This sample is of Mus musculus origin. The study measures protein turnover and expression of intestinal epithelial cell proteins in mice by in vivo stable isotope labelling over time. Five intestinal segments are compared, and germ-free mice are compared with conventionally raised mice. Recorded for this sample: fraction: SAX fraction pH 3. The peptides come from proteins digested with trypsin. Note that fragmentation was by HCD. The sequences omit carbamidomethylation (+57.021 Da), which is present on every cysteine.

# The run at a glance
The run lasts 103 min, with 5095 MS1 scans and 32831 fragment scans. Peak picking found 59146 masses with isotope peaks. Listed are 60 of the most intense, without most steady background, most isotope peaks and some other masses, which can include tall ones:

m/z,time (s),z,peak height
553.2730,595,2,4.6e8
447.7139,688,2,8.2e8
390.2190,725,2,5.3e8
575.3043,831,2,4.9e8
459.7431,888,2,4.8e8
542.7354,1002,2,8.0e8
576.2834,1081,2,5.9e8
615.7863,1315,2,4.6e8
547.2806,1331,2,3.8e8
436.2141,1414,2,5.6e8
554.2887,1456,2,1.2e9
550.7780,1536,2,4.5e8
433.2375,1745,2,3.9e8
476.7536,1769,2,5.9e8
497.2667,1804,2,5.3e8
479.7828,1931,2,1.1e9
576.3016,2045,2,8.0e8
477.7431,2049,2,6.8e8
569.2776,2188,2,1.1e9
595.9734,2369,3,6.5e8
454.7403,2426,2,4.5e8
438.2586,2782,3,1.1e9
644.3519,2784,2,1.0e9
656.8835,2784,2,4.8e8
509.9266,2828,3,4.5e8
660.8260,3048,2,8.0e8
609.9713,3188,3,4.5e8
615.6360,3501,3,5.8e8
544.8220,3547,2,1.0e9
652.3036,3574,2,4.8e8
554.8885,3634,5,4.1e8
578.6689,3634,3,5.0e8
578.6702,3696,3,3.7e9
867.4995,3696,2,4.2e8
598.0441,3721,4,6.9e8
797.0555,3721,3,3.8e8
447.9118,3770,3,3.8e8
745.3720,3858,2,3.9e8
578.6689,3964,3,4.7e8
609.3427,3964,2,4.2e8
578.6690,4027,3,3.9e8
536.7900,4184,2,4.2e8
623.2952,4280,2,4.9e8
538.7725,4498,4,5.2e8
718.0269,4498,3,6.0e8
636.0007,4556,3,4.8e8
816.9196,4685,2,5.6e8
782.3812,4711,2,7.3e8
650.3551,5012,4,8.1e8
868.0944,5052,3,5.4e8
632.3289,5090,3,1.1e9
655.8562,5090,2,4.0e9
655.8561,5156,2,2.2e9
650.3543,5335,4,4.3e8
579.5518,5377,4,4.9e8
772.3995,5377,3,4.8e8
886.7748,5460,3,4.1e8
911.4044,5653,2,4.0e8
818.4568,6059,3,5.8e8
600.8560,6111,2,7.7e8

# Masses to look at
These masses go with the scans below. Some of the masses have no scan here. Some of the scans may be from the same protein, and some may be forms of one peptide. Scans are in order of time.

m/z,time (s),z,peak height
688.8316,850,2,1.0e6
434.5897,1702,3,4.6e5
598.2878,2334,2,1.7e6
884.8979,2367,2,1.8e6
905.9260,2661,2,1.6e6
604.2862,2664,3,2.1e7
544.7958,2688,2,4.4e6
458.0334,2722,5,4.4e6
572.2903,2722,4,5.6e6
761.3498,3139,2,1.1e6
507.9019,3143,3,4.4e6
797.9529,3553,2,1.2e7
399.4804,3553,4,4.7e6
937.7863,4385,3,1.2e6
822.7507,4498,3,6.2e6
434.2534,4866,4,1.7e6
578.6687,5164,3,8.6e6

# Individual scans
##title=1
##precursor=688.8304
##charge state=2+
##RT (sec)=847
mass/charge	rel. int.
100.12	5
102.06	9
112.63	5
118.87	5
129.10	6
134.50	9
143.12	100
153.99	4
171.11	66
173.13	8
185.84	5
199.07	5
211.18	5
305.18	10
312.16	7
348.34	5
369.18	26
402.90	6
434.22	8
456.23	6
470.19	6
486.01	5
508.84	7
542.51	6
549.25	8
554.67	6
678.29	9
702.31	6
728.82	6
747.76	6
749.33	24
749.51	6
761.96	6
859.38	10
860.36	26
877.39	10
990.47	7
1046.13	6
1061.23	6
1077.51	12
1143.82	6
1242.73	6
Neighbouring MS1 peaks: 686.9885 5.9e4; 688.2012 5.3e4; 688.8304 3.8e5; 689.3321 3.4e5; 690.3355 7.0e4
Best candidate: AVESIQAEDESAK
Certainty: very strong
What each peak is:
305.18 y3
434.22 y4
549.25 y5
678.29 y6
749.33 y7
877.39 y8
990.47 y9
1077.51 y10
171.11 b2
129.10 y1-H2O
859.38 y8-H2O
860.36 y8-NH3
369.18 b4-H2O
143.12 a2
102.06 imm E

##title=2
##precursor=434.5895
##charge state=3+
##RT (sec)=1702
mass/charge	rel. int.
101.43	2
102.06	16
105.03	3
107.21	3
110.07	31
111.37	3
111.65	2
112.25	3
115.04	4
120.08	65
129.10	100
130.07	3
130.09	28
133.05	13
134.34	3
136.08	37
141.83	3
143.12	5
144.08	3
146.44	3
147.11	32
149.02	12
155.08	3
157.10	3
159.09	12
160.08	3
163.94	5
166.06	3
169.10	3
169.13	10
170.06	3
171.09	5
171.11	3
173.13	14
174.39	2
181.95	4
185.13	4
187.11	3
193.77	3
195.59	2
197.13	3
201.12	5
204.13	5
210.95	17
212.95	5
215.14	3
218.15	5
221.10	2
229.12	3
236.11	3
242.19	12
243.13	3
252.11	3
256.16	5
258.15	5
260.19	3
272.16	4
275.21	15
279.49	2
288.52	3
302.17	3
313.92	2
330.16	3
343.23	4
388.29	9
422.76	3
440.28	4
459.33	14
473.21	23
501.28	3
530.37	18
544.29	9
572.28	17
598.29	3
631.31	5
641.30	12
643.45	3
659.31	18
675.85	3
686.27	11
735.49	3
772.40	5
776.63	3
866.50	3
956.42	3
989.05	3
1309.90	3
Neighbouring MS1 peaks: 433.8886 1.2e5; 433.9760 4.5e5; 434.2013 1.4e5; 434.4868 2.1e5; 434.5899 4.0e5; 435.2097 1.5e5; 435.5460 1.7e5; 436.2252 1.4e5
Best candidate: [+43.0058]-ERSGVSLAALKK
Certainty: moderate
What each peak is:
147.11 y1
275.21 y2
388.29 y3
459.33 y4
530.37 y5
643.45 y6
473.21 b4
572.28 b5
659.31 b6
330.16 b6 2+
772.40 b7
129.10 y1-H2O
130.09 y1-NH3
641.30 b6-H2O
544.29 a5
631.31 a6
256.16 internal-LAA
272.16 internal-SLA
102.06 imm E

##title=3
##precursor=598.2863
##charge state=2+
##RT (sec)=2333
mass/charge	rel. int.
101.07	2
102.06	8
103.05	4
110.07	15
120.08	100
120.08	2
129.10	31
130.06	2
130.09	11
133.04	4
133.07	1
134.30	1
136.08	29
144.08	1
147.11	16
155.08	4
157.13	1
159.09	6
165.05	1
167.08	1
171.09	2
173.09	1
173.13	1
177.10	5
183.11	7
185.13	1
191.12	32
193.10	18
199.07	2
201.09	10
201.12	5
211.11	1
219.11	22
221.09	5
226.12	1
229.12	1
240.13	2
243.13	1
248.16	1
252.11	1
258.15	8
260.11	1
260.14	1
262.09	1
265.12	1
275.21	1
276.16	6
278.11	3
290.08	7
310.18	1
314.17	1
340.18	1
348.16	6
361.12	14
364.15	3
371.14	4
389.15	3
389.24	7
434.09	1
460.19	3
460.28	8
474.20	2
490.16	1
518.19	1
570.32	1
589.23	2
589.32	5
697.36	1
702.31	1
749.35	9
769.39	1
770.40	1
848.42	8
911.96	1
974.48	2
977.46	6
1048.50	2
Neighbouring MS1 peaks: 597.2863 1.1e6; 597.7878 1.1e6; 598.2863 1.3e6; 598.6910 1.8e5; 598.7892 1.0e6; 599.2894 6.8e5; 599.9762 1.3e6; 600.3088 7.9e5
Best candidate: FAEVCEALEK
Certainty: very strong
What each peak is:
147.11 y1
276.16 y2
389.24 y3
460.28 y4
589.32 y5
749.35 y6
848.42 y7
977.46 y8
1048.50 y9
219.11 b2
348.16 b3
129.10 y1-H2O
130.09 y1-NH3
258.15 y2-H2O
191.12 a2
157.13 internal-AL-CO
173.09 internal-AE-CO
185.13 internal-AL
201.09 internal-AE
201.12 internal-EV-CO
211.11 internal-EV-H2O
229.12 internal-EV
243.13 internal-LE
260.11 internal-VC
262.09 internal-CE-CO
290.08 internal-CE
314.17 internal-EAL
361.12 internal-CEA
371.14 internal-EVC-H2O
389.15 internal-EVC
460.19 internal-AEVC
474.20 internal-CEAL
518.19 internal-EVCE
102.06 imm E
120.08 imm F
133.04 imm C(cam)

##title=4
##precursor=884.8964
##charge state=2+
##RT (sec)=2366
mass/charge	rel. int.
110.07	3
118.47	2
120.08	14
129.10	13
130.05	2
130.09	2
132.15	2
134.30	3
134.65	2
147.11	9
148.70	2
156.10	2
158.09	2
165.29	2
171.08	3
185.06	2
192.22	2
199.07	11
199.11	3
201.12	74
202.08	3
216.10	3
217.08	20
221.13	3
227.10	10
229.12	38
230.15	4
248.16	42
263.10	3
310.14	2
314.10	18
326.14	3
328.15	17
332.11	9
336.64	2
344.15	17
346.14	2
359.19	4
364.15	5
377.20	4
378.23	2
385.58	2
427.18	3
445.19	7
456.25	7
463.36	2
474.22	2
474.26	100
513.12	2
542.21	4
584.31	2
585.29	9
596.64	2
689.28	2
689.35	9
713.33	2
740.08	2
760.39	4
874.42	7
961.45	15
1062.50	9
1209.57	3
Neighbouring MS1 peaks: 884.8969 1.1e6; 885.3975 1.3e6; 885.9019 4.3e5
Best candidate: DLDTDFTSNASQPETK
Certainty: very strong
What each peak is:
147.11 y1
248.16 y2
377.20 y3
474.26 y4
689.35 y6
760.39 y7
874.42 y8
961.45 y9
1062.50 y10
1209.57 y11
713.33 y13 2+
229.12 b2
344.15 b3
445.19 b4
129.10 y1-H2O
130.09 y1-NH3
230.15 y2-H2O
359.19 y3-H2O
456.25 y4-H2O
584.31 y5-H2O
585.29 y5-NH3
326.14 b3-H2O
427.18 b4-H2O
542.21 b5-H2O
689.28 b6-H2O
201.12 a2
199.07 internal-DT-H2O
199.11 internal-PE-CO
202.08 internal-SN
216.10 internal-SQ
217.08 internal-DT
227.10 internal-PE
263.10 internal-DF
310.14 internal-PET-H2O
314.10 internal-DTD-H2O
328.15 internal-PET
332.11 internal-DTD
346.14 internal-TDF-H2O
364.15 internal-TDF
120.08 imm F

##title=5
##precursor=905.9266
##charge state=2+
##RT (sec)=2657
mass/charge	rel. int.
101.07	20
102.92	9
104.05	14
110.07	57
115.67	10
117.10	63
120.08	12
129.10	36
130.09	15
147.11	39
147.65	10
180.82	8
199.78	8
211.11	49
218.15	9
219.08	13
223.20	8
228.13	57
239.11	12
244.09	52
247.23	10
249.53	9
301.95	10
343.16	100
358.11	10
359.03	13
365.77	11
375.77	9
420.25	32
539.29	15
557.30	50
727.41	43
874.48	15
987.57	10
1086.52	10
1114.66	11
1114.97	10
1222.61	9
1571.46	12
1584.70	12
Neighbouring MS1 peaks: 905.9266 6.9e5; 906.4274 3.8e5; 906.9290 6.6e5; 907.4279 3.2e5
Best candidate: VQDMDGQYFGLHTTAK
Certainty: very strong
What each peak is:
147.11 y1
218.15 y2
420.25 y4
557.30 y5
727.41 y7
874.48 y8
1222.61 y11
228.13 b2
343.16 b3
129.10 y1-H2O
130.09 y1-NH3
539.29 y5-H2O
211.11 b2-NH3
239.11 internal-HT
244.09 internal-QD
101.07 imm Q
104.05 imm M
110.07 imm H
120.08 imm F

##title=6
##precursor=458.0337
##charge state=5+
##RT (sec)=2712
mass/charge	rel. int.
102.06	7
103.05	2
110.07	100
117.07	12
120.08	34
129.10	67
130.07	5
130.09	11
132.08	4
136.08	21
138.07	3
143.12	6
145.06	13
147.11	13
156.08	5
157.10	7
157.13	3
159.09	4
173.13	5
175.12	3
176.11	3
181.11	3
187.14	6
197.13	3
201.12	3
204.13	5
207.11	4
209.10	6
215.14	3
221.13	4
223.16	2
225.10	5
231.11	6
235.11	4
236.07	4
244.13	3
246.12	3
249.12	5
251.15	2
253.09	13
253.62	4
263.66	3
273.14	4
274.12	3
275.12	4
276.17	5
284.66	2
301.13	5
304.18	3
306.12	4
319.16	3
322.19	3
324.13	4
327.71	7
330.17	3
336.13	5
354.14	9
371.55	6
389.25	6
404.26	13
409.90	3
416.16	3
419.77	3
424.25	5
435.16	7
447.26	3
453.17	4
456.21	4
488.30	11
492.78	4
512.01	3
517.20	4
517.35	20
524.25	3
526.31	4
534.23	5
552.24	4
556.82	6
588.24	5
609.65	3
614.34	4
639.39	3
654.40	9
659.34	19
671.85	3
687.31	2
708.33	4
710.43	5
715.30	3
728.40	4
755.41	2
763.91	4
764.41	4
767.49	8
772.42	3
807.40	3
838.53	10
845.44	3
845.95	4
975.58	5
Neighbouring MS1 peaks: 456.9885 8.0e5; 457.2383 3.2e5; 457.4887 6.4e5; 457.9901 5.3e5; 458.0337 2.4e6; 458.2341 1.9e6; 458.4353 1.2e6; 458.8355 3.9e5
Best candidate: SGVTDHYALDDHHALHLTRK
Certainty: very strong
What each peak is:
147.11 y1
404.26 y3
517.35 y4
654.40 y5
327.71 y5 2+
767.49 y6
838.53 y7
419.77 y7 2+
975.58 y8
488.30 y8 2+
556.82 y9 2+
371.55 y9 3+
614.34 y10 2+
409.90 y10 3+
671.85 y11 2+
728.40 y12 2+
763.91 y13 2+
845.44 y14 2+
609.65 y15 3+
145.06 b2
244.13 b3
129.10 y1-H2O
130.09 y1-NH3
755.41 y13-NH3 2+
117.07 a2
157.10 internal-GV
173.13 internal-VT-CO
181.11 internal-HA-CO
187.14 internal-LT-CO
197.13 internal-LT-H2O
201.12 internal-VT
207.11 internal-YA-CO
209.10 internal-HA
215.14 internal-LT
223.16 internal-LH-CO
225.10 internal-DH-CO
235.11 internal-YA
251.15 internal-LH
253.09 internal-DH
273.14 internal-HY-CO
275.12 internal-HH
301.13 internal-HY
322.19 internal-HAL
336.13 internal-TDH-H2O
354.14 internal-TDH
416.16 internal-DHY
517.20 internal-TDHY
110.07 imm H
136.08 imm Y
764.41 y13 2+ iso1
845.95 y14 2+ iso1

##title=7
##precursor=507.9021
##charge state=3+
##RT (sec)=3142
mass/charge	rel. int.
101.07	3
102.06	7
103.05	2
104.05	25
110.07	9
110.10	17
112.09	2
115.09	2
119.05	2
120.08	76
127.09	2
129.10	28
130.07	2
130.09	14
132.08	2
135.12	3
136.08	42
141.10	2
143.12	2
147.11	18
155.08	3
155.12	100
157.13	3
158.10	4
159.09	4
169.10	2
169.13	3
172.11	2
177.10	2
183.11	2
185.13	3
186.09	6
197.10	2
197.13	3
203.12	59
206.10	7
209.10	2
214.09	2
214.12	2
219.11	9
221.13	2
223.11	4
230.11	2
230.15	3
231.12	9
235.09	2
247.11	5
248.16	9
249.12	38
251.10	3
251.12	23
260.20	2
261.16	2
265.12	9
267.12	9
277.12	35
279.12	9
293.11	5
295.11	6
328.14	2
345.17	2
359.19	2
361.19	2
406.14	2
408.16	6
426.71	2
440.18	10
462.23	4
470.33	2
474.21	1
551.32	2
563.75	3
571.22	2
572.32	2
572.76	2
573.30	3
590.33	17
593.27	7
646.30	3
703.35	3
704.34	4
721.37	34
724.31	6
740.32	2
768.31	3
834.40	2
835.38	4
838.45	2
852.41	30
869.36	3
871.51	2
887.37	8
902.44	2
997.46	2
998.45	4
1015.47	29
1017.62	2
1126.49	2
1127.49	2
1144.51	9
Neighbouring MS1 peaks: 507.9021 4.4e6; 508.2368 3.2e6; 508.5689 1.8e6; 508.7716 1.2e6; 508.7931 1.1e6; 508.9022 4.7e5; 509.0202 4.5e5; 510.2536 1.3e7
Best candidate: VMFEYMMGRETK
Certainty: very strong
What each peak is:
147.11 y1
248.16 y2
590.33 y5
721.37 y6
361.19 y6 2+
852.41 y7
426.71 y7 2+
1015.47 y8
1144.51 y9
572.76 y9 2+
646.30 y10 2+
231.12 b2
129.10 y1-H2O
130.09 y1-NH3
230.15 y2-H2O
359.19 y3-H2O
572.32 y5-H2O
573.30 y5-NH3
703.35 y6-H2O
704.34 y6-NH3
834.40 y7-H2O
835.38 y7-NH3
997.46 y8-H2O
1126.49 y9-H2O
563.75 y9-H2O 2+
203.12 a2
249.12 internal-FE-CO
251.12 internal-MF-CO
265.12 internal-EY-CO
267.12 internal-YM-CO
277.12 internal-FE
279.12 internal-MF
293.11 internal-EY
295.11 internal-YM
345.17 internal-MGR
408.16 internal-MFE
440.18 internal-FEY
474.21 internal-MGRE
571.22 internal-MFEY
102.06 imm E
104.05 imm M
112.09 imm R-NH3
120.08 imm F
136.08 imm Y
1127.49 y9-H2O iso1

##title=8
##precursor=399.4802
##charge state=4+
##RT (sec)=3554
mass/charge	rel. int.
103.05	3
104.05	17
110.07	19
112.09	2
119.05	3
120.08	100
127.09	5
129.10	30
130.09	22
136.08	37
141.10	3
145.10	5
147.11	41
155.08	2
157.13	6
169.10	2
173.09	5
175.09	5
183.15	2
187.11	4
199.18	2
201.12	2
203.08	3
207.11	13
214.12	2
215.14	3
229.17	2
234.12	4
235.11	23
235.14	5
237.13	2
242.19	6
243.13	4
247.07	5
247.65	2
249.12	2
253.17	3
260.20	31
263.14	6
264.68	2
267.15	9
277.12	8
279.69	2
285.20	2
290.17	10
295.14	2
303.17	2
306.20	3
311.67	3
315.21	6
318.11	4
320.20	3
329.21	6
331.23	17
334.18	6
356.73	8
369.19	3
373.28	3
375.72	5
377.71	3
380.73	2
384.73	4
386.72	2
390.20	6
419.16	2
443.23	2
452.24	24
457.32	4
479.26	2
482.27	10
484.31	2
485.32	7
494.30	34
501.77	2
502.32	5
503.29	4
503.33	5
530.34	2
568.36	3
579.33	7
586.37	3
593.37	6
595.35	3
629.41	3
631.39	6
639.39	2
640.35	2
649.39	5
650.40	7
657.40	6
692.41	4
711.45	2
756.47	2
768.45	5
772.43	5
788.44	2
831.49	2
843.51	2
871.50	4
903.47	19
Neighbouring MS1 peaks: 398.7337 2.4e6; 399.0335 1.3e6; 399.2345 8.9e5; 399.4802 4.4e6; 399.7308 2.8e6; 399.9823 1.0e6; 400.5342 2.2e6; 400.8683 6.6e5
Best candidate: RKTVTAMDVVYALK
Certainty: very strong
What each peak is:
147.11 y1
260.20 y2
331.23 y3
494.30 y4
247.65 y4 2+
593.37 y5
303.17 y11 4+
285.20 b2
485.32 b4
586.37 b5
657.40 b6
329.21 b6 2+
788.44 b7
903.47 b8
452.24 b8 2+
501.77 b9 2+
129.10 y1-H2O
130.09 y1-NH3
242.19 y2-H2O
568.36 b5-H2O
639.39 b6-H2O
320.20 b6-H2O 2+
443.23 b8-H2O 2+
457.32 a4
629.41 a6
318.11 internal-AMD
334.18 internal-VYA
419.16 internal-TAMD
104.05 imm M
112.09 imm R-NH3
136.08 imm Y

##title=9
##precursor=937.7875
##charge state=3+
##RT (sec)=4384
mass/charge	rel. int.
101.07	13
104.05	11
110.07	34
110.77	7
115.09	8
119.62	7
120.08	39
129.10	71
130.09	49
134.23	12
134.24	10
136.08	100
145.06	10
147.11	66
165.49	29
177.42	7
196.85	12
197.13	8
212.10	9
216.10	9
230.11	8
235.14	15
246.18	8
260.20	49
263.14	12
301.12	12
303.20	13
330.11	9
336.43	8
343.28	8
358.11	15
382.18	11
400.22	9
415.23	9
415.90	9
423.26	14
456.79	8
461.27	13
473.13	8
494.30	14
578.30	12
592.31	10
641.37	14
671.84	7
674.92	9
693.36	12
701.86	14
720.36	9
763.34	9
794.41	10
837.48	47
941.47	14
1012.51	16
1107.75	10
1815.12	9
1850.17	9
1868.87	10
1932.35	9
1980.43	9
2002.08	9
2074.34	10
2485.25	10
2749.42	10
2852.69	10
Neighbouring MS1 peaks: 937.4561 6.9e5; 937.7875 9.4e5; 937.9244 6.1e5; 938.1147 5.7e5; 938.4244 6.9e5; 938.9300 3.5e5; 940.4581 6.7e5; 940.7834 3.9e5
Best candidate: VYSTNGLTTQTMGASGQTAFTTMGTGVK with an M+1 precursor
Certainty: strong
Other possibilities: VYSTN[+0.9840]GLTTQTMGASGQTAFTTMGTGVK, very weak
Either deamidation, or the instrument picked a heavier isotope.
What each peak is for the leading candidate:
147.11 y1
246.18 y2
303.20 y3
461.27 y5
592.31 y6
693.36 y7
794.41 y8
941.47 y9
1012.51 y10
263.14 b2
129.10 y1-H2O
130.09 y1-NH3
235.14 a2
216.10 internal-GAS
101.07 imm Q
104.05 imm M
120.08 imm F
136.08 imm Y

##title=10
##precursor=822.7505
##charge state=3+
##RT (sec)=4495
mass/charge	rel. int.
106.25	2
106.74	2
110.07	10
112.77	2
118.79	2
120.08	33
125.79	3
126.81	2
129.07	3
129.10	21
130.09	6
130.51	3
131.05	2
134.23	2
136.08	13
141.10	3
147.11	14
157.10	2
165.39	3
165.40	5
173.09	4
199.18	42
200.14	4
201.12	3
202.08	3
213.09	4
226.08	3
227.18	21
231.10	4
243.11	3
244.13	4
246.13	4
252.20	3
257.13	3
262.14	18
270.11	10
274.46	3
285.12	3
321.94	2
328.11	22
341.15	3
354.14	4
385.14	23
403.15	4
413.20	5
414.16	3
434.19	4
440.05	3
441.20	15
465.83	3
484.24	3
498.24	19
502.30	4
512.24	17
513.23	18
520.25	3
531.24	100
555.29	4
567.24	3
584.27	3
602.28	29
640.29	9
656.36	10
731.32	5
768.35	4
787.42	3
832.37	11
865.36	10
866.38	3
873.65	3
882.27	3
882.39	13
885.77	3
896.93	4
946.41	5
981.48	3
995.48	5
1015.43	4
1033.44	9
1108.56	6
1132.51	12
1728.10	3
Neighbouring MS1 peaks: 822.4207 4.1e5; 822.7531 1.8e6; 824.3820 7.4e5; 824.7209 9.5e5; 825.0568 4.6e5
Best candidate: ILPDDLAQQNLIVSNTEAPGDDK
Certainty: very strong
What each peak is:
147.11 y1
262.14 y2
434.19 y4
531.24 y5
602.28 y6
731.32 y7
832.37 y8
946.41 y9
1033.44 y10
1132.51 y11
227.18 b2
1108.56 b10
129.10 y1-H2O
130.09 y1-NH3
244.13 y2-H2O
513.23 y5-H2O
584.27 y6-H2O
1015.43 y10-H2O
199.18 a2
202.08 internal-SN
213.09 internal-PD
231.10 internal-TE
243.11 internal-QN
257.13 internal-QQ
270.11 internal-PGD
328.11 internal-PDD
341.15 internal-APGD
385.14 internal-PGDD
441.20 internal-LPDD
512.24 internal-PDDLA
640.29 internal-PDDLAQ

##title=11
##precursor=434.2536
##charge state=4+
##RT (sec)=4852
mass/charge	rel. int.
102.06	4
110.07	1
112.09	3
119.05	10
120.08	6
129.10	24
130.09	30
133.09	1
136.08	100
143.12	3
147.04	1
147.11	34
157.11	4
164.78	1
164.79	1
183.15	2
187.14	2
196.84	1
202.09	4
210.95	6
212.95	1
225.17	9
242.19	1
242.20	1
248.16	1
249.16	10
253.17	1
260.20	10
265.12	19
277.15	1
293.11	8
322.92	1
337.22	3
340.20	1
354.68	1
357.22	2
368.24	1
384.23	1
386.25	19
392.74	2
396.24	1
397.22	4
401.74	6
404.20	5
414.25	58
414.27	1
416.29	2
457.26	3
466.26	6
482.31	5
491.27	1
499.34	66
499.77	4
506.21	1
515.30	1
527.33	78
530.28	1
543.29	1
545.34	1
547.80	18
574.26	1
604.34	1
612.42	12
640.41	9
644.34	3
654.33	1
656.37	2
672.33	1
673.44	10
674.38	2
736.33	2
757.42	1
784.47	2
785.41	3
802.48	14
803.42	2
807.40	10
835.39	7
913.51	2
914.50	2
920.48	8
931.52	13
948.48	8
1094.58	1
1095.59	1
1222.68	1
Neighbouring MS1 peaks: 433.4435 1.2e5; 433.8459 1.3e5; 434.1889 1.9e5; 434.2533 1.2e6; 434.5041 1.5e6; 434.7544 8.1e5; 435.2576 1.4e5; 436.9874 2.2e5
Best candidate: RISGLIYEETRGVLK
Certainty: very strong
What each peak is:
147.11 y1
260.20 y2
416.29 y4
673.44 y6
337.22 y6 2+
802.48 y7
401.74 y7 2+
931.52 y8
466.26 y8 2+
1094.58 y9
547.80 y9 2+
604.34 y10 2+
357.22 b3
414.25 b4
527.33 b5
640.41 b6
129.10 y1-H2O
130.09 y1-NH3
242.19 y2-H2O
784.47 y7-H2O
392.74 y7-H2O 2+
913.51 y8-H2O
457.26 y8-H2O 2+
253.17 b2-NH3
340.20 b3-NH3
396.24 b4-H2O
397.22 b4-NH3
242.20 a2
386.25 a4
499.34 a5
612.42 a6
249.16 internal-IY-CO
265.12 internal-YE-CO
277.15 internal-IY
293.11 internal-YE
102.06 imm E
112.09 imm R-NH3
136.08 imm Y
1095.59 y9 iso1

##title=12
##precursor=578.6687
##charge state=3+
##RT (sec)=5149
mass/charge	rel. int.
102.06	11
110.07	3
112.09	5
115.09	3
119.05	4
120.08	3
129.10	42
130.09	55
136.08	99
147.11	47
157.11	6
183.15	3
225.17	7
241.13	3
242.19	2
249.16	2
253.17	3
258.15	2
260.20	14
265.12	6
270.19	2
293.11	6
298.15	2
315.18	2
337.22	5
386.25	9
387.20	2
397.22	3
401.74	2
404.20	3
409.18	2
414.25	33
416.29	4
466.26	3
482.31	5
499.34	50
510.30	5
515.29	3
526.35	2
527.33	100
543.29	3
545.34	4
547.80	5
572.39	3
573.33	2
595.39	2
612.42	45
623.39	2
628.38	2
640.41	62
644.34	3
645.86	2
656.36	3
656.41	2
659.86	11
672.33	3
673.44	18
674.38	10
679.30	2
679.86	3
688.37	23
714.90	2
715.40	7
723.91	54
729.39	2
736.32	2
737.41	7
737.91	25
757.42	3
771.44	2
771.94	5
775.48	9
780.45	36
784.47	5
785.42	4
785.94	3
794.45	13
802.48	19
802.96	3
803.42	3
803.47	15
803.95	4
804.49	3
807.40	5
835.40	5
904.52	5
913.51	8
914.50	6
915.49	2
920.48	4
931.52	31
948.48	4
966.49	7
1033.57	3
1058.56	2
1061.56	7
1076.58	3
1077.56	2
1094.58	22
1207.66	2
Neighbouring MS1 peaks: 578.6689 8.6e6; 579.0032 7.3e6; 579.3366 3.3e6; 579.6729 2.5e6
The same neutral mass as scan 11, in a different charge state, but 5 min later. The peaks in common include scan 11's y6, y6 2+, y7, y7 2+, y8, y8 2+, y9 and y9 2+.
Best candidate: RISGLIYEETRGVLK
Certainty: very strong
What each peak is:
147.11 y1
260.20 y2
416.29 y4
572.39 y5
673.44 y6
337.22 y6 2+
802.48 y7
401.74 y7 2+
931.52 y8
466.26 y8 2+
1094.58 y9
547.80 y9 2+
1207.66 y10
270.19 b2
414.25 b4
527.33 b5
640.41 b6
803.47 b7
1061.56 b9
659.86 b11 2+
688.37 b12 2+
737.91 b13 2+
794.45 b14 2+
129.10 y1-H2O
130.09 y1-NH3
242.19 y2-H2O
656.41 y6-NH3
784.47 y7-H2O
913.51 y8-H2O
1076.58 y9-H2O
1077.56 y9-NH3
723.91 y13-H2O 2+
780.45 y14-H2O 2+
253.17 b2-NH3
397.22 b4-NH3
510.30 b5-NH3
623.39 b6-NH3
914.50 b8-H2O
915.49 b8-NH3
679.86 b12-NH3 2+
729.39 b13-NH3 2+
785.94 b14-NH3 2+
386.25 a4
499.34 a5
612.42 a6
775.48 a7
1033.57 a9
258.15 internal-ISG
265.12 internal-YE-CO
293.11 internal-YE
315.18 internal-TRG
387.20 internal-ETR
102.06 imm E
112.09 imm R-NH3
136.08 imm Y

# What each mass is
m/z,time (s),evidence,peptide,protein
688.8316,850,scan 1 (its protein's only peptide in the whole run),AVESIQAEDESAK,Maea (rests on one peptide)
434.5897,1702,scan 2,[+43.0058]-ERSGVSLAALKK (uncertain),"H1-4 (or a close relative), if the peptide is right"
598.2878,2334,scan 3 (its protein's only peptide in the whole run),FAEVCEALEK,Ogfod1 (rests on one peptide)
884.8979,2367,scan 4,DLDTDFTSNASQPETK,Cpd
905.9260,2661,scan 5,VQDMDGQYFGLHTTAK,Dsc2
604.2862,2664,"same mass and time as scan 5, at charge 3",VQDMDGQYFGLHTTAK,Dsc2
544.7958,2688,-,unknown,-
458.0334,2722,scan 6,SGVTDHYALDDHHALHLTRK,Mccc2
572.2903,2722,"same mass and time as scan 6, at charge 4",SGVTDHYALDDHHALHLTRK,Mccc2
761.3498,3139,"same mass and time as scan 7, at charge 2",VMFEYMMGRETK,Golga4
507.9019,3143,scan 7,VMFEYMMGRETK,Golga4
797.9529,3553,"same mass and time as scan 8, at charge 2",RKTVTAMDVVYALK,H4c1
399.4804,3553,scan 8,RKTVTAMDVVYALK,H4c1
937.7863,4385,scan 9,VYSTNGLTTQTMGASGQTAFTTMGTGVK with an M+1 precursor,Dsc2
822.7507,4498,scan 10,ILPDDLAQQNLIVSNTEAPGDDK,Dsc2
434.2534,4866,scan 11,RISGLIYEETRGVLK,H4c1
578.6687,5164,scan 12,RISGLIYEETRGVLK,H4c1

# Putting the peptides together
- Scans 5, 9 and 10: 3 peptides of Desmocollin-2 (Dsc2, P55292). These scans cover residues 325-340 and 727-777 of its 902 residues.
- Scans 8, 11 and 12: 2 peptides of Histone H4 (H4c1, P62806). These scans cover residues 46-60 and 79-92 of its 103 residues.